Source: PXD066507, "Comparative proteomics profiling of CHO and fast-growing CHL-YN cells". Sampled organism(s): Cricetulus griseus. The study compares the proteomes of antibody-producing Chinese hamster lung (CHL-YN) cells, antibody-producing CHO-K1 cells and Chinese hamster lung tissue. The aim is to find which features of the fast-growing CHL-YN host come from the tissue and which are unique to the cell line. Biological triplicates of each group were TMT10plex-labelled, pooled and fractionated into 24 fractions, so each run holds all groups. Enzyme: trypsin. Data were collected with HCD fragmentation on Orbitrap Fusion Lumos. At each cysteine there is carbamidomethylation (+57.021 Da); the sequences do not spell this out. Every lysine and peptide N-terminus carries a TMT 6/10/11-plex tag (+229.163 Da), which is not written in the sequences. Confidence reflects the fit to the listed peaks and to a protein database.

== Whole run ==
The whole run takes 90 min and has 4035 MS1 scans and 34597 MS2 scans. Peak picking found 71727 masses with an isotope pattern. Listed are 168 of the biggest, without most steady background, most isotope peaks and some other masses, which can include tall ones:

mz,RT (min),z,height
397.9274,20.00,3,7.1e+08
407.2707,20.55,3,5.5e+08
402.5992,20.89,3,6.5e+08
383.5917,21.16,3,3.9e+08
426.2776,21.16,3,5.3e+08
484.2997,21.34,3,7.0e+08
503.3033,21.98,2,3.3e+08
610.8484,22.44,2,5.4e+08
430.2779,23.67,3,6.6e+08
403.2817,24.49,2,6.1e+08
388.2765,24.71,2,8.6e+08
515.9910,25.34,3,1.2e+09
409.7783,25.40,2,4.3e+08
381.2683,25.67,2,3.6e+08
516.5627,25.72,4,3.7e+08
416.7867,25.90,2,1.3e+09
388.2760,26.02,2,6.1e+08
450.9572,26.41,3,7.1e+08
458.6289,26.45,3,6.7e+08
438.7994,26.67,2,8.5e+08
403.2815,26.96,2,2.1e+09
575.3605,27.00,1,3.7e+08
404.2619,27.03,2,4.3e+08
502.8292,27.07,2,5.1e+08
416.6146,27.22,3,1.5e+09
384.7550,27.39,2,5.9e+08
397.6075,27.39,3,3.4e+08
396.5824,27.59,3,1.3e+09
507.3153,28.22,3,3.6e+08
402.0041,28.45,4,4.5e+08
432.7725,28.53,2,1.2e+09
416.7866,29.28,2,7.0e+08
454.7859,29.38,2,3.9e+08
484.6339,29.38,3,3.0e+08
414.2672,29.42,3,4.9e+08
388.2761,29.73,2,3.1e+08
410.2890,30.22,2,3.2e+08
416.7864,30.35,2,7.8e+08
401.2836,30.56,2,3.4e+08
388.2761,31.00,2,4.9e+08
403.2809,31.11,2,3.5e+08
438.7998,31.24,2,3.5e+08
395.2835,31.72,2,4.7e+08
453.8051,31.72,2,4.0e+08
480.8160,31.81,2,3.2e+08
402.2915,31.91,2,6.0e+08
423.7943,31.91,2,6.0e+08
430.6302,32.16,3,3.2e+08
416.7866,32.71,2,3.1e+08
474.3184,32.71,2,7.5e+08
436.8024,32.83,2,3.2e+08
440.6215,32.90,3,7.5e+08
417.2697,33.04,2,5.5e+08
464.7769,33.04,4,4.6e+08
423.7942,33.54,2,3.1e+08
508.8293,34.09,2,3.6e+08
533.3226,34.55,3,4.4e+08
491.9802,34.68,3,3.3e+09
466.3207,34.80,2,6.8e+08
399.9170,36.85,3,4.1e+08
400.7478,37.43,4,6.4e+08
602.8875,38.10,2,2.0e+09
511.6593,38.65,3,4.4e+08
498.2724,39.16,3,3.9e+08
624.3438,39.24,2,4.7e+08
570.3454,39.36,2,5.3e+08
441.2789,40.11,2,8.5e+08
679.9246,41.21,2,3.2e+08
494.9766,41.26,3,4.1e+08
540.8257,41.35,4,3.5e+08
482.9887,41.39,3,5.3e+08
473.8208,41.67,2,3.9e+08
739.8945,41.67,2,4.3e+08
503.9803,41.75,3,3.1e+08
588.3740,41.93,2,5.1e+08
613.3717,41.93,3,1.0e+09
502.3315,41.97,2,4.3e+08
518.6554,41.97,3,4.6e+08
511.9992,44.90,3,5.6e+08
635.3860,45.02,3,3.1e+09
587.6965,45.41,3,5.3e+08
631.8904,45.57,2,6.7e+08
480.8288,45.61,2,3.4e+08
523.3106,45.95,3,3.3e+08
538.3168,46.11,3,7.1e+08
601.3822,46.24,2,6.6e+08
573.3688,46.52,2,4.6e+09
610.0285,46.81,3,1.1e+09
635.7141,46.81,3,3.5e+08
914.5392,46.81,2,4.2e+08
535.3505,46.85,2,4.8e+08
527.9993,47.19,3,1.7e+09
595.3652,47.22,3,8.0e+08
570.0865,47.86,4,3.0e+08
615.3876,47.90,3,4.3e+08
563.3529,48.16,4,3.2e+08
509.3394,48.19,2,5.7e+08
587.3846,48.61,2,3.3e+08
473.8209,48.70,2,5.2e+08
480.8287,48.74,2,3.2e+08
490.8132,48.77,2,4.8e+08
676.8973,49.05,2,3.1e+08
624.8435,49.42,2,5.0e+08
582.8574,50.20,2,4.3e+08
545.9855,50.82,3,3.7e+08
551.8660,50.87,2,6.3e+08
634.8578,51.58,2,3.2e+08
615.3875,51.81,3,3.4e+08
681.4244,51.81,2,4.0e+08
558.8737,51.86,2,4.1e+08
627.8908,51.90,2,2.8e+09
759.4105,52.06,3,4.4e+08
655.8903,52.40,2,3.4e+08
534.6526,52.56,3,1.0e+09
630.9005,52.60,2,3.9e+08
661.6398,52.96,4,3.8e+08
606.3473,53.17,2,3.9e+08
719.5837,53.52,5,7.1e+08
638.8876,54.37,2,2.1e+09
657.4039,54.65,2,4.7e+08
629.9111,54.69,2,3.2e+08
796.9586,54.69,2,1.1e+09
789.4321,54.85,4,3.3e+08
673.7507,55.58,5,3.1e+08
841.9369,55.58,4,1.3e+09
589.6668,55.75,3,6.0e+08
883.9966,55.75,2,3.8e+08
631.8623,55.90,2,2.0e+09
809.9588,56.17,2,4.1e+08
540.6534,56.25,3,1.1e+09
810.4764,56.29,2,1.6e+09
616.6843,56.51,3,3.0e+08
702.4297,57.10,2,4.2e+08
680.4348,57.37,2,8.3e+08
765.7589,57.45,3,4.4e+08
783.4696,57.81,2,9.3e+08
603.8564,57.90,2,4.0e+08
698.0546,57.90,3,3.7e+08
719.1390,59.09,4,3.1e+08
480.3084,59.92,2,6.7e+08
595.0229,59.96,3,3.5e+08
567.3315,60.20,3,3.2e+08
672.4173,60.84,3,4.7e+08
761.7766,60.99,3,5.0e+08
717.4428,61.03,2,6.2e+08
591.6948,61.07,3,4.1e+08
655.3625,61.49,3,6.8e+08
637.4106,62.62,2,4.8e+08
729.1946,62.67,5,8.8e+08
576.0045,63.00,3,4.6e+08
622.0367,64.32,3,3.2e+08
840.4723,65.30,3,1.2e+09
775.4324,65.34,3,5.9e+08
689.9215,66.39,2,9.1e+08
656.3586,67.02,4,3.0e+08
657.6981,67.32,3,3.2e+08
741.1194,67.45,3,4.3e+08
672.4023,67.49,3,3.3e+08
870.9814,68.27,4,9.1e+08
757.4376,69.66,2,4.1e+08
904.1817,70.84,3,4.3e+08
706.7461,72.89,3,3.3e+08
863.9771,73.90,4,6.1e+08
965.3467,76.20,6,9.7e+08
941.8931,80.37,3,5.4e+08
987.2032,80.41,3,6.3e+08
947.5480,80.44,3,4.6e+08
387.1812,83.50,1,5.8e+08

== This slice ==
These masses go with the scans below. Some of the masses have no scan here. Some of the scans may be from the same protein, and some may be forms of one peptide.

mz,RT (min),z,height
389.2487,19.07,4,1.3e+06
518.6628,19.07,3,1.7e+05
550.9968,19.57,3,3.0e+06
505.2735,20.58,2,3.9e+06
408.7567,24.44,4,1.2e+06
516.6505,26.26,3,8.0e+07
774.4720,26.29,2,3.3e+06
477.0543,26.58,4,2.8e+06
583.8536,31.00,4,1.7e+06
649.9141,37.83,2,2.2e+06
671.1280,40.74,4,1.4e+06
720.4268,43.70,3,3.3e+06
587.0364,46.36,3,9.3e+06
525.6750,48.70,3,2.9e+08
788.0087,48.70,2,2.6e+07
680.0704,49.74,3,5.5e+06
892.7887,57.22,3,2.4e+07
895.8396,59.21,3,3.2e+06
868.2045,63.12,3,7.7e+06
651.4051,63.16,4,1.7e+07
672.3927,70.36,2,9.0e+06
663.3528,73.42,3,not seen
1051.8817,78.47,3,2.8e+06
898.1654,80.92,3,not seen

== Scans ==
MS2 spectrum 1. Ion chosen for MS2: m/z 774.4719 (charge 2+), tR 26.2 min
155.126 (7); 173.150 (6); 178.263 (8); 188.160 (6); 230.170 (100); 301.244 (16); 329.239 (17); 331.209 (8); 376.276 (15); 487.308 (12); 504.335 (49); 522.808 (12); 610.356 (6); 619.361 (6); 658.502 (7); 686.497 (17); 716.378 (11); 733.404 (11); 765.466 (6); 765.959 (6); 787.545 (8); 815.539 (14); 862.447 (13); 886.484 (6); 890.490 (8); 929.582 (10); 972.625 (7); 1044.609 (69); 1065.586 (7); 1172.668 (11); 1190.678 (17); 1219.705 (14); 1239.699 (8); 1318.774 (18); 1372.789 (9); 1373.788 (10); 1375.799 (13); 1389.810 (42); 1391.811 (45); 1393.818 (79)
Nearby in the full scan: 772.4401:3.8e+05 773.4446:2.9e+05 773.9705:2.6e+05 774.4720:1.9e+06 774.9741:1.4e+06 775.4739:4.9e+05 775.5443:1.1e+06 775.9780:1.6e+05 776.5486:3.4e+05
Peak labels:
- whole tag, 230.170
- a1, 301.244
- b1, 329.239
- y1, 376.276
- y2-17, 487.308
- y2, 504.335
- b5^2+, 522.808
- y6^2+, 610.356
- y3, 619.361
- a2, 658.502
- b2, 686.497
- y4-17, 716.378
- y4, 733.404
- precursor-18^2+, 765.466
- precursor-17^2+, 765.959
- a3, 787.545
- b3, 815.539
- y5, 862.447
- b4, 929.582
- b5, 1044.609
- b6, 1172.668
- y6, 1219.705
ID: VKENDQK
Est. probability: 99%
From: Large ribosomal subunit protein eL21 (Rpl21, A0A8C2QEI2)

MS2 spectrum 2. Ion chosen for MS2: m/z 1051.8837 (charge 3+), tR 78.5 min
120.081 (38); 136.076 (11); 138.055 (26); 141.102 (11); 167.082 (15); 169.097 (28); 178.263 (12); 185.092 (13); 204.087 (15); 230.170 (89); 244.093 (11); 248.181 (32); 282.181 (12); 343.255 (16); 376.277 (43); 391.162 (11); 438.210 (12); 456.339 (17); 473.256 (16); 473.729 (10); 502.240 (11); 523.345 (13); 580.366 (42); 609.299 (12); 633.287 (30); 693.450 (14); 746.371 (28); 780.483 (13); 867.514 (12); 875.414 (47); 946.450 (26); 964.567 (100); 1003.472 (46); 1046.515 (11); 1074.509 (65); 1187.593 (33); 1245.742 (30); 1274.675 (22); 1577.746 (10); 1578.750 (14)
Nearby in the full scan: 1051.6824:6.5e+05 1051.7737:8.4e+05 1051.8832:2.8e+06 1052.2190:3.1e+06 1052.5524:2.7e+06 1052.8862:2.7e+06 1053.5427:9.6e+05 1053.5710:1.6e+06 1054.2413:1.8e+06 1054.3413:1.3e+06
Peak labels:
- Imm-F, 120.081
- int PA-28, 141.102
- int PS-18, 167.082
- int PA, 169.097
- int PS, 185.092
- whole tag, 230.170
- int QD, 244.093
- int PAL, 282.181
- y1, 376.277
- int FQD, 391.162
- b2, 473.256
- y2, 523.345
- y3, 580.366
- b3, 633.287
- y4, 693.450
- b4, 746.371
- y5, 780.483
- y6, 867.514
- b5, 875.414
- b6, 946.450
- y7, 964.567
- b7, 1003.472
- a8, 1046.515
- b8, 1074.509
- b9, 1187.593
- y10, 1245.742
- b12, 1577.746
- b12 isotope, 1578.750
ID: NECLEAGALFQDPSFPALPSSLGFK
Est. probability: 99%
From: Calpain-2 catalytic subunit (Capn2, A0A8C2N0P3)

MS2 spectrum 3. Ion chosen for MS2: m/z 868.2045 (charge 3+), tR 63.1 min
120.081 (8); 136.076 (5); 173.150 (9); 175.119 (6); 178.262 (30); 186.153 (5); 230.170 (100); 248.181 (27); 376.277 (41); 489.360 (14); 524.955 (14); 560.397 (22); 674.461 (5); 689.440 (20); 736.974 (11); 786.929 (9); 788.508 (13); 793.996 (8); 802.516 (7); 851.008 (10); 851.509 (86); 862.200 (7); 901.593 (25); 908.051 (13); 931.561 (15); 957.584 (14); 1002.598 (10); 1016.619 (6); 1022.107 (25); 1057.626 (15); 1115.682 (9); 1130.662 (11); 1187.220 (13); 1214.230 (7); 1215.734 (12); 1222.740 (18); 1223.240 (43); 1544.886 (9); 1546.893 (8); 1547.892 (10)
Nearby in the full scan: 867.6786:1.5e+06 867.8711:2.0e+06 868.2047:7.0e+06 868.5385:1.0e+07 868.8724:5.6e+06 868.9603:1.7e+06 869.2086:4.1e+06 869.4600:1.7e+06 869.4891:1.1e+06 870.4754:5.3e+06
Peak labels:
- whole tag, 230.170
- y1, 376.277
- y2, 489.360
- y3, 560.397
- b2, 674.461
- y4, 689.440
- b7^2+, 736.974
- y5, 788.508
- b8^2+, 793.996
- b3, 802.516
- b9^2+, 851.509
- precursor-18^3+, 862.200
- y6, 901.593
- b10^2+, 908.051
- b4, 931.561
- b11^2+, 957.584
- b5, 1002.598
- y7, 1016.619
- b12^2+, 1022.107
- b13^2+, 1057.626
- b6, 1115.682
- y8, 1130.662
ID: SKQEALKNDLVEALK
Est. probability: 99%
From: F-actin-capping protein subunit beta (I79_014432, G3HU28)

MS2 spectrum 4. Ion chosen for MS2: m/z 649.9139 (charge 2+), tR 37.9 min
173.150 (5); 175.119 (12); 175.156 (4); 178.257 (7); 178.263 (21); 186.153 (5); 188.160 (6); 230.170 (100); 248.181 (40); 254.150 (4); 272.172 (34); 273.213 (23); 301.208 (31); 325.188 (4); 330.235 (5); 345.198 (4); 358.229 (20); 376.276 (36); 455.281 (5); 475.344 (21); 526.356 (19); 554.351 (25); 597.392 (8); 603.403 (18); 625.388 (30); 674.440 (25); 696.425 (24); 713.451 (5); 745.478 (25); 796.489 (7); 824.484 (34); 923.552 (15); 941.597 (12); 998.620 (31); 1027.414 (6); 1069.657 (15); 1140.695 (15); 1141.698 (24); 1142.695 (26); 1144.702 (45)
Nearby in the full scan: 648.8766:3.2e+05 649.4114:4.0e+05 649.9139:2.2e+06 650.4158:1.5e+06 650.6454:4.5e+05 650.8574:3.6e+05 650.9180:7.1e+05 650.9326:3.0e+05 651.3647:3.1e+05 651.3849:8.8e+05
Peak labels:
- whole tag, 230.170
- int GPV, 254.150
- a1, 273.213
- b1, 301.208
- int GPVA, 325.188
- a2, 330.235
- b2, 358.229
- y1, 376.276
- b3, 455.281
- y2, 475.344
- a4, 526.356
- b4, 554.351
- a5, 597.392
- y3, 603.403
- b5, 625.388
- y4, 674.440
- b6, 696.425
- y5, 745.478
- a7, 796.489
- b7, 824.484
- b8, 923.552
- y7, 941.597
- y8, 998.620
ID: AGPVAAQVK
Est. probability: 99%
From: Treacle protein isoform X2 (Tcof1, A0A9J7GTW8)

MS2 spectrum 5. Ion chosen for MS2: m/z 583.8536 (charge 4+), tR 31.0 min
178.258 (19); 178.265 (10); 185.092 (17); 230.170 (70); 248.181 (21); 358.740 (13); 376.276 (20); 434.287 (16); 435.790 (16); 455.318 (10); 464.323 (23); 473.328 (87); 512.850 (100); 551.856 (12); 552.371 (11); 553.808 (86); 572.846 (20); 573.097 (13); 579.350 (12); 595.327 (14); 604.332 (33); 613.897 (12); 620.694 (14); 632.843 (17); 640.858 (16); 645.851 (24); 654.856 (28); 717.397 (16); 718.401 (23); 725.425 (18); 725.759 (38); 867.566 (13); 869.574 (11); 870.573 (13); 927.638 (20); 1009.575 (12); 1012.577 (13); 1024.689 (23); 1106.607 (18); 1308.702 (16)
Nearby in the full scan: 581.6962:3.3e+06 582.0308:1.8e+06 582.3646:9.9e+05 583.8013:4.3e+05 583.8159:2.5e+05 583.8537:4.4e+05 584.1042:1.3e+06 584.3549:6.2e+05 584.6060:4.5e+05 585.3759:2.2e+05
Peak labels:
- whole tag, 230.170
- b2^2+, 358.740
- y1, 376.276
- y2-18, 455.318
- y4^2+, 464.323
- y2, 473.328
- y5^2+, 512.850
- int PPK, 552.371
- b6^2+, 553.808
- precursor-18^4+, 579.350
- b7-18^2+, 595.327
- b7^2+, 604.332
- y7^2+, 613.897
- b11^3+, 620.694
- b8-18^2+, 645.851
- b8^2+, 654.856
- y4, 927.638
- y5, 1024.689
- b6, 1106.607
- b8, 1308.702
ID: KETSSDTTPPKPK
Est. probability: 99%
From: Treacle protein isoform X2 (Tcof1, A0A9J7GTW8)

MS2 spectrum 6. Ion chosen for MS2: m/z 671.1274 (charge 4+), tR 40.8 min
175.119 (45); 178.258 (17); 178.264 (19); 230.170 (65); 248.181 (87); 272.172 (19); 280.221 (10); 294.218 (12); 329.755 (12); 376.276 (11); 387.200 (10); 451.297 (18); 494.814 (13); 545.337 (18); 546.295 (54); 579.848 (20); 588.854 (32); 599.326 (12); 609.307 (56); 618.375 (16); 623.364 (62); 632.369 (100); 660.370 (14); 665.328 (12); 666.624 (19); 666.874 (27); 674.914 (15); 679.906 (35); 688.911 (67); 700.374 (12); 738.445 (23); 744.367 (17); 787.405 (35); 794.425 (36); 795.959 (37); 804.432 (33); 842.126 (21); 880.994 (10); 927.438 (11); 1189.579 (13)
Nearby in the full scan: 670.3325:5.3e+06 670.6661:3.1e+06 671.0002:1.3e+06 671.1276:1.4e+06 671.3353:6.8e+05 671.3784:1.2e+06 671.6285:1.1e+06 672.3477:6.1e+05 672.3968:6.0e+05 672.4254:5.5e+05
Peak labels:
- y1, 175.119
- whole tag, 230.170
- y2, 272.172
- b1^2+, 294.218
- b4^2+, 451.297
- b5^2+, 494.814
- b6^2+, 545.337
- y10^2+, 546.295
- b7-18^2+, 579.848
- b7^2+, 588.854
- y5-17, 599.326
- b8-18^2+, 623.364
- b8^2+, 632.369
- precursor-18^4+, 666.624
- precursor-17^4+, 666.874
- b9-18^2+, 679.906
- b9^2+, 688.911
- y6-17, 700.374
- b10^2+, 738.445
- y7-17, 787.405
- b11^2+, 795.959
- y7, 804.432
- b13-18^2+, 880.994
- y11-17, 1189.579
ID: KVSQSTSSLVDTSVSTTSRPR
Est. probability: 99%
From: lysophospholipase (Pnpla6, A0A9J7JI58)

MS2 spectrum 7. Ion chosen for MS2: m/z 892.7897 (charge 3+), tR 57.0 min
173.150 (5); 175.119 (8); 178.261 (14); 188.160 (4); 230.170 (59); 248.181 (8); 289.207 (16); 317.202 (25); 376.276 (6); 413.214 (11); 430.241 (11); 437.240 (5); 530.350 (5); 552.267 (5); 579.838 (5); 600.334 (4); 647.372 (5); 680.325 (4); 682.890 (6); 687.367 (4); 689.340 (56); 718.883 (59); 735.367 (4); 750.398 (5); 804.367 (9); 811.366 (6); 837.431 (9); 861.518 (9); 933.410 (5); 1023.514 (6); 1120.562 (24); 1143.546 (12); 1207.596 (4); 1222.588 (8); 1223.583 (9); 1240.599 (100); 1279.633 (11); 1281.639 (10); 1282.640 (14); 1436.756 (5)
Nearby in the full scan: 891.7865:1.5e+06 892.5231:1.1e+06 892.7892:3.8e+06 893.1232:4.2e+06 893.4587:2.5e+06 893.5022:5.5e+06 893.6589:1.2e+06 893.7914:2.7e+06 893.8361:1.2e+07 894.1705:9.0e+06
Peak labels:
- y1, 175.119
- whole tag, 230.170
- a1, 289.207
- b1, 317.202
- y4-17, 413.214
- y4, 430.241
- int PPLE, 437.240
- int PPLED, 552.267
- b6^2+, 579.838
- b3, 600.334
- b4, 687.367
- y7, 689.340
- b8^2+, 718.883
- int NKYD, 750.398
- y8, 804.367
- y9, 933.410
- y11, 1143.546
- b18-17^2+, 1207.596
- y12-18, 1222.588
- y12-17, 1223.583
- y12, 1240.599
- b8, 1436.756
ID: SPWSNKYDPPLEDGAMPSAR
Est. probability: 99%
From: F-actin-capping protein subunit beta (I79_014432, G3HU28)

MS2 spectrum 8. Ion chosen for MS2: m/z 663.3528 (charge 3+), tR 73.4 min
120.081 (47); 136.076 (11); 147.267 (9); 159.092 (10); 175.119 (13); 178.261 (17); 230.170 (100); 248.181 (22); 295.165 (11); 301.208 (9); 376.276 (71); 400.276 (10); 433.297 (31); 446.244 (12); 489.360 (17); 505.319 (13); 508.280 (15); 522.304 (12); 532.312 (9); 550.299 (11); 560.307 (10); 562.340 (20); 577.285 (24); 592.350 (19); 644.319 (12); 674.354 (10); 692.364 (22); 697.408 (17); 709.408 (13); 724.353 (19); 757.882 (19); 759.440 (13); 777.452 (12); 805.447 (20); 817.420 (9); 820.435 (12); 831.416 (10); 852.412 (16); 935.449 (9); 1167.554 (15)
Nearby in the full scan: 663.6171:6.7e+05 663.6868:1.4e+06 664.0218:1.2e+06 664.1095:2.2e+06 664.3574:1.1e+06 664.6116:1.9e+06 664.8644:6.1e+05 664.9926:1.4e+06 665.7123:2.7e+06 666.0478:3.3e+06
Peak labels:
- Imm-F, 120.081
- whole tag, 230.170
- y1, 376.276
- y2, 505.319
- b2, 508.280
- y3, 592.350
- b4-18, 674.354
- b4, 692.364
- a5, 777.452
- b5, 805.447
ID: MFPSIISEDFSEK
Est. probability: 90%
From: Ankyrin repeat domain-containing protein 11 (Ankrd11, A0A8C2MFN7)
Probably mixed in: TDMFQTVDLFEGK, 3+, precursor 663.69. Ions: y2 433.297, b2 446.244, y3 562.340, b3 577.285, y4 709.408, b4 724.353, b5 852.412, b8 1167.554

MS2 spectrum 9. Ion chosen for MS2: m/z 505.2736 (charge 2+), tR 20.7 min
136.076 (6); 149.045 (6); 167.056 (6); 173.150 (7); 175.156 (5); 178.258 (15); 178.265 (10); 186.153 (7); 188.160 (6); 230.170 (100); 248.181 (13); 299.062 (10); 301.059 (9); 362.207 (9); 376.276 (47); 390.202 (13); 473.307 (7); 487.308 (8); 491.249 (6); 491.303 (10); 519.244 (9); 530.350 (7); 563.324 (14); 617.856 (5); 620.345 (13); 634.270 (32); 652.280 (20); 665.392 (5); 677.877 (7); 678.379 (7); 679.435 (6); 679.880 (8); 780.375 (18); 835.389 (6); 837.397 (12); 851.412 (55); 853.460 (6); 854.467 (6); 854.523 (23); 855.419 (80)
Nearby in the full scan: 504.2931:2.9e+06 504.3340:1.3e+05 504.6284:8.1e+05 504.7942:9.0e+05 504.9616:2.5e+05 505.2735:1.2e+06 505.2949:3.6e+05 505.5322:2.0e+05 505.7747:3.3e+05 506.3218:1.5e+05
Peak labels: no assignments
ID: not identified

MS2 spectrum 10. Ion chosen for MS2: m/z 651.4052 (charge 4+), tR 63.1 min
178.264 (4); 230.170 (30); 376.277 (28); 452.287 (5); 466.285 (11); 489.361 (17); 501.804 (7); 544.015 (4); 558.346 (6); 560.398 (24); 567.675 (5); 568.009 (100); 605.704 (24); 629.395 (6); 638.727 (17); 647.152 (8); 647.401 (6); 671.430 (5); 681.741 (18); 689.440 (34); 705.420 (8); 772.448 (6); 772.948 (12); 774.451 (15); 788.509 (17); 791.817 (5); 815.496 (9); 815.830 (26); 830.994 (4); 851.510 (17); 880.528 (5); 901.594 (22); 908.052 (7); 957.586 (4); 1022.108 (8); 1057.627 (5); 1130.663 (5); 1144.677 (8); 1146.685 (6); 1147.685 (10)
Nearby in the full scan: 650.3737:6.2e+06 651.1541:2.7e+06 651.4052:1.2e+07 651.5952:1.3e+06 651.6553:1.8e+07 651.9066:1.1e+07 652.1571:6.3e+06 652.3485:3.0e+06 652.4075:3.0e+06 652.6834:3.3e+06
Same neutral mass as scan 3, at another charge and at about the same time. The peaks in common include that scan's b13^2+, y1, y2, y3, y4, y5, y6 and y8.
Peak labels:
- whole tag, 230.170
- y1, 376.277
- b4^2+, 466.285
- y2, 489.361
- b5^2+, 501.804
- b6^2+, 558.346
- y3, 560.398
- b9^3+, 568.009
- b10^3+, 605.704
- b11^3+, 638.727
- precursor-17^4+, 647.152
- precursor-17^4+ isotope, 647.401
- y4-18, 671.430
- b12^3+, 681.741
- y4, 689.440
- b13^3+, 705.420
- y5, 788.509
- b9^2+, 851.510
- y6, 901.594
- b10^2+, 908.052
- b11^2+, 957.586
- b12^2+, 1022.108
- b13^2+, 1057.627
- y8, 1130.663
ID: SKQEALKNDLVEALK
Est. probability: 99%
From: F-actin-capping protein subunit beta (I79_014432, G3HU28)

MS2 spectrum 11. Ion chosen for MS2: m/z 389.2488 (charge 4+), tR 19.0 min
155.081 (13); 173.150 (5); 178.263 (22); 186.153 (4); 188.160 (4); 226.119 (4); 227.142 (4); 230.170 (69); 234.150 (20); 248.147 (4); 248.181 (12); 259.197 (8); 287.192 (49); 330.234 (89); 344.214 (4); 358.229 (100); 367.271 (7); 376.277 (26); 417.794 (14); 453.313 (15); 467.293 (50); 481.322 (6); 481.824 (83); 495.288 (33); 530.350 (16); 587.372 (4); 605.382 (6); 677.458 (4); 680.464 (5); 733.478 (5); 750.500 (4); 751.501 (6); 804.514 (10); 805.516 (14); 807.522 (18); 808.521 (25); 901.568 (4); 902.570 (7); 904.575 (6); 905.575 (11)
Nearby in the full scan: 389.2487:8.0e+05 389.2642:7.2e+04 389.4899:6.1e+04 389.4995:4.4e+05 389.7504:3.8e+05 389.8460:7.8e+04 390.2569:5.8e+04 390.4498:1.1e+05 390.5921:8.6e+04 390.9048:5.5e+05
Peak labels:
- int PG, 155.081
- int PGA, 226.119
- whole tag, 230.170
- b3^2+, 248.147
- a1, 259.197
- b1, 287.192
- a2, 330.234
- b2, 358.229
- y2^2+, 367.271
- y1, 376.277
- y3^2+, 417.794
- y4^2+, 453.313
- a3, 467.293
- y5^2+, 481.824
- b3, 495.288
- y6^2+, 530.350
- int GATK, 587.372
ID: GAHPGATKK
Est. probability: 99%
From: Treacle protein isoform X2 (Tcof1, A0A9J7GTW8)

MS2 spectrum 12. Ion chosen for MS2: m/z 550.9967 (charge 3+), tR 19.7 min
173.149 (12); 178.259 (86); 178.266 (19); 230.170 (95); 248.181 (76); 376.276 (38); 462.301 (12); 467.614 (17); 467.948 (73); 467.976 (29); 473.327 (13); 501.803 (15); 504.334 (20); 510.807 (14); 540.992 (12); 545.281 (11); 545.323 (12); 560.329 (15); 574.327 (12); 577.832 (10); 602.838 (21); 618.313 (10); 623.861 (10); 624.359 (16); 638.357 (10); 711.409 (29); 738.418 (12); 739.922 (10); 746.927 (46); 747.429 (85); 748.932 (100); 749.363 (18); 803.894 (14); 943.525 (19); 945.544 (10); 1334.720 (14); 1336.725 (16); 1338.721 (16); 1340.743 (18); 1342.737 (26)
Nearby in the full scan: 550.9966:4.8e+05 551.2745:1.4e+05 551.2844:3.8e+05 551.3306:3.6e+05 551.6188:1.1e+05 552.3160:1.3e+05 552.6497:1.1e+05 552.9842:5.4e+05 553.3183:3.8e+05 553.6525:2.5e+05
Peak labels:
- whole tag, 230.170
- y1, 376.276
- y3, 504.334
- precursor-17^3+, 545.323
- b8^2+, 574.327
- b9^2+, 602.838
- b10^2+, 638.357
ID: GKGSSGSQGAK
Est. probability: 90%
From: Treacle protein isoform X2 (Tcof1, A0A9J7GTW8)

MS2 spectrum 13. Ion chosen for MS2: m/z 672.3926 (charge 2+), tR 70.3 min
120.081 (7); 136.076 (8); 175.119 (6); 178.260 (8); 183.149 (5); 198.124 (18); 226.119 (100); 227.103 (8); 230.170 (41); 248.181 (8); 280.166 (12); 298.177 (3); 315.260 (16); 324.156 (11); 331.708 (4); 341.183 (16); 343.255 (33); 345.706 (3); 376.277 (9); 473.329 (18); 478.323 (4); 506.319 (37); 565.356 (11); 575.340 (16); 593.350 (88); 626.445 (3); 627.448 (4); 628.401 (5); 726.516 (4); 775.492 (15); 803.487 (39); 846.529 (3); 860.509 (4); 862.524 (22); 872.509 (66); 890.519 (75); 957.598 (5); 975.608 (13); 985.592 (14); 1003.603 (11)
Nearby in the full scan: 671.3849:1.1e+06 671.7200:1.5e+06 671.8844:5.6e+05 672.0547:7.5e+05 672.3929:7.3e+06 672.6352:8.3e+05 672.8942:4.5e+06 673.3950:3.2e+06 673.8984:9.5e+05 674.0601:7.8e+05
Peak labels:
- Imm-Y, 136.076
- y2-18, 226.119
- y2-17, 227.103
- whole tag, 230.170
- int SPL-18, 280.166
- int SPL, 298.177
- a1, 315.260
- y3-17, 324.156
- y3, 341.183
- b1, 343.255
- a2, 478.323
- b2, 506.319
- a3, 565.356
- b3-18, 575.340
- b3, 593.350
- a5, 775.492
- b5, 803.487
- a6, 862.524
- b6-18, 872.509
- b6, 890.519
- a7, 975.608
- b7-18, 985.592
- b7, 1003.603
ID: IYSPLSLPQP
Est. probability: 99%
From: ATP synthase F(0) complex subunit 8 (MT-ATP8, P14414)

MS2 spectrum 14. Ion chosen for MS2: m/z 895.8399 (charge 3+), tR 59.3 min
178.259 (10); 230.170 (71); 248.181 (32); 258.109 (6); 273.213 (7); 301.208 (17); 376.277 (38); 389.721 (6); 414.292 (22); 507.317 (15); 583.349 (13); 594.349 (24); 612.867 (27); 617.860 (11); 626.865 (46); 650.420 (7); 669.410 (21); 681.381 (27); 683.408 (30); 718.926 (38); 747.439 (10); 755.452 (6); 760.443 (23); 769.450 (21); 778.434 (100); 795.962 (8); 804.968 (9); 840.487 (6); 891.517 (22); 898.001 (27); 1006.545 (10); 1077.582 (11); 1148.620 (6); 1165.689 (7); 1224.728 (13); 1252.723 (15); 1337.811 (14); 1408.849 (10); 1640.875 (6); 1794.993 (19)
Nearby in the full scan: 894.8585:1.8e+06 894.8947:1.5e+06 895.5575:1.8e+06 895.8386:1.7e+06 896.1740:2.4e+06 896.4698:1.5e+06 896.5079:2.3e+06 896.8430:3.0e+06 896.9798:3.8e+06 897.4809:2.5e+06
Peak labels:
- whole tag, 230.170
- int AAD, 258.109
- a1, 273.213
- b1, 301.208
- y1, 376.277
- y5^2+, 389.721
- b2, 414.292
- y2, 507.317
- b9^2+, 583.349
- y3, 594.349
- b10-18^2+, 617.860
- b10^2+, 626.865
- b4-17, 650.420
- y4, 681.381
- b11^2+, 683.408
- b12^2+, 718.926
- b13-18^2+, 760.443
- b13^2+, 769.450
- y5, 778.434
- b14-18^2+, 795.962
- b14^2+, 804.968
- b15^2+, 840.487
- y6, 891.517
- b16^2+, 898.001
- y7, 1006.545
- y8, 1077.582
- y9, 1148.620
- b9, 1165.689
- a10, 1224.728
- b10, 1252.723
- b16, 1794.993
ID: AIPRPTSVNSIATAADLPSSMK
Est. probability: 99%
From: Treacle protein isoform X2 (Tcof1, A0A9J7GTW8)

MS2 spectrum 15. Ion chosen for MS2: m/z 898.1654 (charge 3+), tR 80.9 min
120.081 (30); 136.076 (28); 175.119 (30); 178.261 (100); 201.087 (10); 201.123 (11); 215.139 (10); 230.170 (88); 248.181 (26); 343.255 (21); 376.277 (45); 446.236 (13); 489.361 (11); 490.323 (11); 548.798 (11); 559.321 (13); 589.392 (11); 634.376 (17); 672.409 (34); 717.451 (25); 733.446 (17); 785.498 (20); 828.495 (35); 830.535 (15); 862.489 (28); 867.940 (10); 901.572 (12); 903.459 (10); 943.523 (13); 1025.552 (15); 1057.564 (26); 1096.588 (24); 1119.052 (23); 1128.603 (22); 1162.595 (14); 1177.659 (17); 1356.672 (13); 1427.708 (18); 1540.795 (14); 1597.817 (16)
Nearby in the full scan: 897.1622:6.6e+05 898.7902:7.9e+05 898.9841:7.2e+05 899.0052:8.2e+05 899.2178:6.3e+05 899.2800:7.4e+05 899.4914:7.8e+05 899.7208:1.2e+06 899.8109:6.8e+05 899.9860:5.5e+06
Peak labels:
- Imm-F, 120.081
- y1, 175.119
- whole tag, 230.170
- b1, 343.255
- b2, 490.323
- b3, 589.392
- b4, 717.451
- b5, 830.535
- b6, 901.572
- y10, 1177.659
ID: LFVQLAGEDAEISAFELQTILR
Est. probability: 90%
From: Calpain-2 catalytic subunit (Capn2, A0A8C2N0P3)

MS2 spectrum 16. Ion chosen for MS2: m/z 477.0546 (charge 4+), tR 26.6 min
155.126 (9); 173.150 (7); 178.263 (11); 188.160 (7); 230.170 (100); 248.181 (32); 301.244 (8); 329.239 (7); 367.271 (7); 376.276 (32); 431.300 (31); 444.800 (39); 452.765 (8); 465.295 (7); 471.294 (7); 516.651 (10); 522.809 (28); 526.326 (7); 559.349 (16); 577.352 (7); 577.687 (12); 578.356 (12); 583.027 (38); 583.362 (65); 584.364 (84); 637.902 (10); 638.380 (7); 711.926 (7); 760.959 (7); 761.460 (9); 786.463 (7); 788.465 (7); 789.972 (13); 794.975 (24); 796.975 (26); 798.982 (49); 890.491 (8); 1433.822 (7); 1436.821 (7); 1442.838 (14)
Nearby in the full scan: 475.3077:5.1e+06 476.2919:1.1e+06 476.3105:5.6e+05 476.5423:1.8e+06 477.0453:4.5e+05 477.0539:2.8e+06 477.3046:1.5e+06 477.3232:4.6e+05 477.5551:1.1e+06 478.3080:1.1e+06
Against scan 1, the neutral mass is about 357.26 Da heavier. Recurring here: that scan's b1, b5^2+ and y1.
Peak labels:
- whole tag, 230.170
- a1, 301.244
- b1, 329.239
- y2^2+, 367.271
- y1, 376.276
- y3^2+, 431.300
- b4^2+, 465.295
- b5^2+, 522.809
- y7^3+, 526.326
ID: VKENDQKK
Est. probability: 99%
From: Large ribosomal subunit protein eL21 (Rpl21, A0A8C2QEI2)

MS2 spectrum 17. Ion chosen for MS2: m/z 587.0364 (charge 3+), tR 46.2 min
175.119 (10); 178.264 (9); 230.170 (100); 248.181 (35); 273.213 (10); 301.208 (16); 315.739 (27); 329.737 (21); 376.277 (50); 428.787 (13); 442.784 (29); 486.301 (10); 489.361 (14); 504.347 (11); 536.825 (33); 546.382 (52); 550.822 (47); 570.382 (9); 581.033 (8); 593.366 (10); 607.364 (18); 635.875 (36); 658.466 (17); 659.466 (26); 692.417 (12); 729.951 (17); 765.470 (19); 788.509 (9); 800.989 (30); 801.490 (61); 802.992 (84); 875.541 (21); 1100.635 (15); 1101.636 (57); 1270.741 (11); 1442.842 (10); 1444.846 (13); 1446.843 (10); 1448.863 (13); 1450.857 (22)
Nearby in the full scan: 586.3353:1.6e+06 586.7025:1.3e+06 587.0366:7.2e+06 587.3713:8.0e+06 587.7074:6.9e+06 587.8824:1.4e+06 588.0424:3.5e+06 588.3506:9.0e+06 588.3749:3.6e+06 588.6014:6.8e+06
Peak labels:
- whole tag, 230.170
- a1, 273.213
- b1, 301.208
- b2^2+, 329.737
- y1, 376.277
- b4^2+, 442.784
- b5^2+, 486.301
- y2, 489.361
- y3, 546.382
- b6^2+, 550.822
- precursor-18^3+, 581.033
- b7^2+, 607.364
- b8^2+, 635.875
- b2, 658.466
- y4, 659.466
- b9^2+, 692.417
- y9^2+, 729.951
- y5, 788.509
- y6, 875.541
- b6, 1100.635
- y8, 1101.636
- b8, 1270.741
ID: AKPESELGLK
Est. probability: 99%
From: Treacle protein isoform X2 (Tcof1, A0A9J7GTW8)

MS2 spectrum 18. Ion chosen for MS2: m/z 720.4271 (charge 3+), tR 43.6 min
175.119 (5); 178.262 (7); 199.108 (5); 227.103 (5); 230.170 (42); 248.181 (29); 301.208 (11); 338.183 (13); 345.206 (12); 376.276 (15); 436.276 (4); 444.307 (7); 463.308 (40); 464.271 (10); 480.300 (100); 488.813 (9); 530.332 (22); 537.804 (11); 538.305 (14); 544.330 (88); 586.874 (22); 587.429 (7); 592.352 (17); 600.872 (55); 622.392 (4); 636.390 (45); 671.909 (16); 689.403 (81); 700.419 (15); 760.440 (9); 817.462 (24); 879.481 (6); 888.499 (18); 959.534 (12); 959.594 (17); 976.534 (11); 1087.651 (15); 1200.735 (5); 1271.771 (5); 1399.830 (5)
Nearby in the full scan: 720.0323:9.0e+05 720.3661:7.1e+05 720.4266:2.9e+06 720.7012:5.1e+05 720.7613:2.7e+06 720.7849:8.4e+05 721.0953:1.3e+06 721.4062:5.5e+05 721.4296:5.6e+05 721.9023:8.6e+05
Peak labels:
- int PE-28, 199.108
- int PE, 227.103
- whole tag, 230.170
- y4^2+, 345.206
- y1, 376.276
- y2, 463.308
- b5^2+, 480.300
- b6^2+, 544.330
- b1, 587.429
- y3, 592.352
- b7^2+, 600.872
- b8^2+, 636.390
- b9^2+, 671.909
- y4, 689.403
- b10^2+, 700.419
- y5, 760.440
- y6, 817.462
- y7, 888.499
- y8, 959.534
- b5, 959.594
- b6, 1087.651
- b7, 1200.735
- b8, 1271.771
- b10, 1399.830
ID: KLSGDQLAAGAPESK
Est. probability: 99%
From: Treacle protein isoform X2 (Tcof1, A0A9J7GTW8)

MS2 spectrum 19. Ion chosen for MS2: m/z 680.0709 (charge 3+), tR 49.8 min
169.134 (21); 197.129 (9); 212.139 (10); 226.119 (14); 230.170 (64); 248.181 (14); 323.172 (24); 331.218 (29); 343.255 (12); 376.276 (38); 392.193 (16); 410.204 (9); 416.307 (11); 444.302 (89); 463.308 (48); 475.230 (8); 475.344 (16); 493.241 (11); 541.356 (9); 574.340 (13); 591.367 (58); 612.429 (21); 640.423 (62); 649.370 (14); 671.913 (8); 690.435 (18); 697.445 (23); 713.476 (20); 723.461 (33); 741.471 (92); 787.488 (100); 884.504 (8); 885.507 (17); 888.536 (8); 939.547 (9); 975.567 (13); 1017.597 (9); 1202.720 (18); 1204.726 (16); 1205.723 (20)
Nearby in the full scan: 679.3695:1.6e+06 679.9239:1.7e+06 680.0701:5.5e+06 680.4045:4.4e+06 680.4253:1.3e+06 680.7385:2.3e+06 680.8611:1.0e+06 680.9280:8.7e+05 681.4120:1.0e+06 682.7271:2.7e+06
Peak labels:
- int PV-28, 169.134
- int PV, 197.129
- int PQ, 226.119
- whole tag, 230.170
- int PPQ, 323.172
- b1, 331.218
- y1, 376.276
- int PPQS, 410.204
- a2, 416.307
- b2, 444.302
- y2, 463.308
- b3, 541.356
- y3-17, 574.340
- y3, 591.367
- a4, 612.429
- b4, 640.423
- y10^2+, 649.370
- y4, 690.435
- a5, 713.476
- b5-18, 723.461
- b5, 741.471
- y5, 787.488
- y6, 888.536
- y7, 975.567
ID: TLPVTPPQSTPVQSK
Est. probability: 99%
From: Treacle protein isoform X2 (Tcof1, A0A9J7GTW8)

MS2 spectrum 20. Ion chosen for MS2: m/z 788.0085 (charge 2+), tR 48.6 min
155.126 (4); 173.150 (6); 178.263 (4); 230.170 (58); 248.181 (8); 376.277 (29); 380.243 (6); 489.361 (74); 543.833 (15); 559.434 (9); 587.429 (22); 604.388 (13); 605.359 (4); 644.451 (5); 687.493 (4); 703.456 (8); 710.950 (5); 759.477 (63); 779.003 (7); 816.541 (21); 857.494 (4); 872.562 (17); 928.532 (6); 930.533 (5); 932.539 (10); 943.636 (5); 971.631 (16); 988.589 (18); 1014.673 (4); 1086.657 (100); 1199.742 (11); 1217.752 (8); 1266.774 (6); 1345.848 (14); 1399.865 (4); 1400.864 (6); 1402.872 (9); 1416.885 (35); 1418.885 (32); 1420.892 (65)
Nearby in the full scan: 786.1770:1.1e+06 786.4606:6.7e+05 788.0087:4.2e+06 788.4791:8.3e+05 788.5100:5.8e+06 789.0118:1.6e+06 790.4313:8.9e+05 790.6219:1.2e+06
Peak labels:
- whole tag, 230.170
- y1, 376.277
- y2, 489.361
- b6^2+, 543.833
- a1, 559.434
- b1, 587.429
- y3, 604.388
- b2, 644.451
- y4, 703.456
- b3, 759.477
- precursor-18^2+, 779.003
- y5, 816.541
- b4, 872.562
- a5, 943.636
- b5, 971.631
- y7, 988.589
- b6, 1086.657
- b7, 1199.742
ID: KGDIVDIK
Est. probability: 99%
From: Large ribosomal subunit protein eL21 (Rpl21, A0A8C2QEI2)

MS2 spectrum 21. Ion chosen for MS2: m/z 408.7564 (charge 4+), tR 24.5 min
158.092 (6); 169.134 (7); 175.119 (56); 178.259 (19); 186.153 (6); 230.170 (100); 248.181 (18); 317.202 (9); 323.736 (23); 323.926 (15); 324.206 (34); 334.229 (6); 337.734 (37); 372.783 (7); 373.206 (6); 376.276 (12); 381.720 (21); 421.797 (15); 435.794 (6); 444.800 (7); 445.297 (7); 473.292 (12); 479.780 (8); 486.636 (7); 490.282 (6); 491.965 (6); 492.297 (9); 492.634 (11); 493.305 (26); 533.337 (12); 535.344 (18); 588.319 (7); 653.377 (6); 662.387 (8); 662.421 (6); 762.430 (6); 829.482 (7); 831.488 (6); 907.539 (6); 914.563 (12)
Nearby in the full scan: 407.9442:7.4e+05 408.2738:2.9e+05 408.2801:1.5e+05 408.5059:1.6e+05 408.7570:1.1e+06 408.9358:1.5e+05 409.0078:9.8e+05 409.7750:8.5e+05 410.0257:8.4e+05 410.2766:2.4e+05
Peak labels:
- y1-17, 158.092
- y1, 175.119
- whole tag, 230.170
- b1, 317.202
- y3^2+, 324.206
- b2^2+, 337.734
- y4-17^2+, 373.206
- y4^2+, 381.720
- b4^2+, 435.794
- y6^2+, 479.780
- b7^3+, 486.636
- b5^2+, 493.305
- int N[Deamidated]KD, 588.319
- y4, 762.430
ID: SKPVN[Deamidated]KDR
Est. probability: 98%
From: Small nuclear ribonucleoprotein Sm D2 (Snrpd2, A0A9J7JZT0)

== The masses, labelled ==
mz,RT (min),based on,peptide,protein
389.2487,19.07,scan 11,GAHPGATKK,Tcof1
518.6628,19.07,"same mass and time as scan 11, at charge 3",GAHPGATKK,Tcof1
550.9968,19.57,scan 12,GKGSSGSQGAK,Tcof1
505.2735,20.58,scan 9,no label,-
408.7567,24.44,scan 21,SKPVN[Deamidated]KDR,Snrpd2
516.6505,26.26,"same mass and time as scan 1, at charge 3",VKENDQK,Rpl21
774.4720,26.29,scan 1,VKENDQK,Rpl21
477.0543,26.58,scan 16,VKENDQKK,Rpl21
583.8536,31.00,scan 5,KETSSDTTPPKPK,Tcof1
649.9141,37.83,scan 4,AGPVAAQVK,Tcof1
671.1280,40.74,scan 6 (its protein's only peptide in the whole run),KVSQSTSSLVDTSVSTTSRPR,Pnpla6 (rests on one peptide)
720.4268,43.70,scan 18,KLSGDQLAAGAPESK,Tcof1
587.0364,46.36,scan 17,AKPESELGLK,Tcof1
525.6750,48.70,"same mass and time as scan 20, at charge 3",KGDIVDIK,Rpl21
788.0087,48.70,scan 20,KGDIVDIK,Rpl21
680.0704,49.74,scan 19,TLPVTPPQSTPVQSK,Tcof1
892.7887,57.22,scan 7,SPWSNKYDPPLEDGAMPSAR,F-actin-capping protein subunit beta (G3HU28)
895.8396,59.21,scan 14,AIPRPTSVNSIATAADLPSSMK,Tcof1
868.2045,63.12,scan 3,SKQEALKNDLVEALK,F-actin-capping protein subunit beta (G3HU28)
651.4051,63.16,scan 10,SKQEALKNDLVEALK,F-actin-capping protein subunit beta (G3HU28)
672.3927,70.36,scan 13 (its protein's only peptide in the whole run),IYSPLSLPQP,MT-ATP8 (rests on one peptide)
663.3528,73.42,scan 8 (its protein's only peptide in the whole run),MFPSIISEDFSEK,Ankrd11 (rests on one peptide)
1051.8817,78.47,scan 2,NECLEAGALFQDPSFPALPSSLGFK,Capn2
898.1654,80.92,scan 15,LFVQLAGEDAEISAFELQTILR,Capn2

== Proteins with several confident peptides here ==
- Scans 1, 16 and 20: 3 peptides of Large ribosomal subunit protein eL21 (Rpl21, A0A8C2QEI2). These scans cover residues 36-43 and 109-116 of its 160 residues.
- Scans 2 and 15: 2 peptides of Calpain-2 catalytic subunit (Capn2, A0A8C2N0P3). These scans cover residues 37-61 and 535-556 of its 705 residues.
- Scans 3, 7 and 10: 2 peptides of F-actin-capping protein subunit beta (I79_014432, G3HU28). These scans cover residues 61-80 and 239-253 of its 258 residues.
- Scans 4, 5, 11, 12, 14, 17, 18 and 19: 8 peptides of Treacle protein isoform X2 (Tcof1, A0A9J7GTW8). These scans cover residues 102-123, 516-524, 786-794, 974-988, 1133-1145, 1215-1229 and 1251-1271 of its 1348 residues.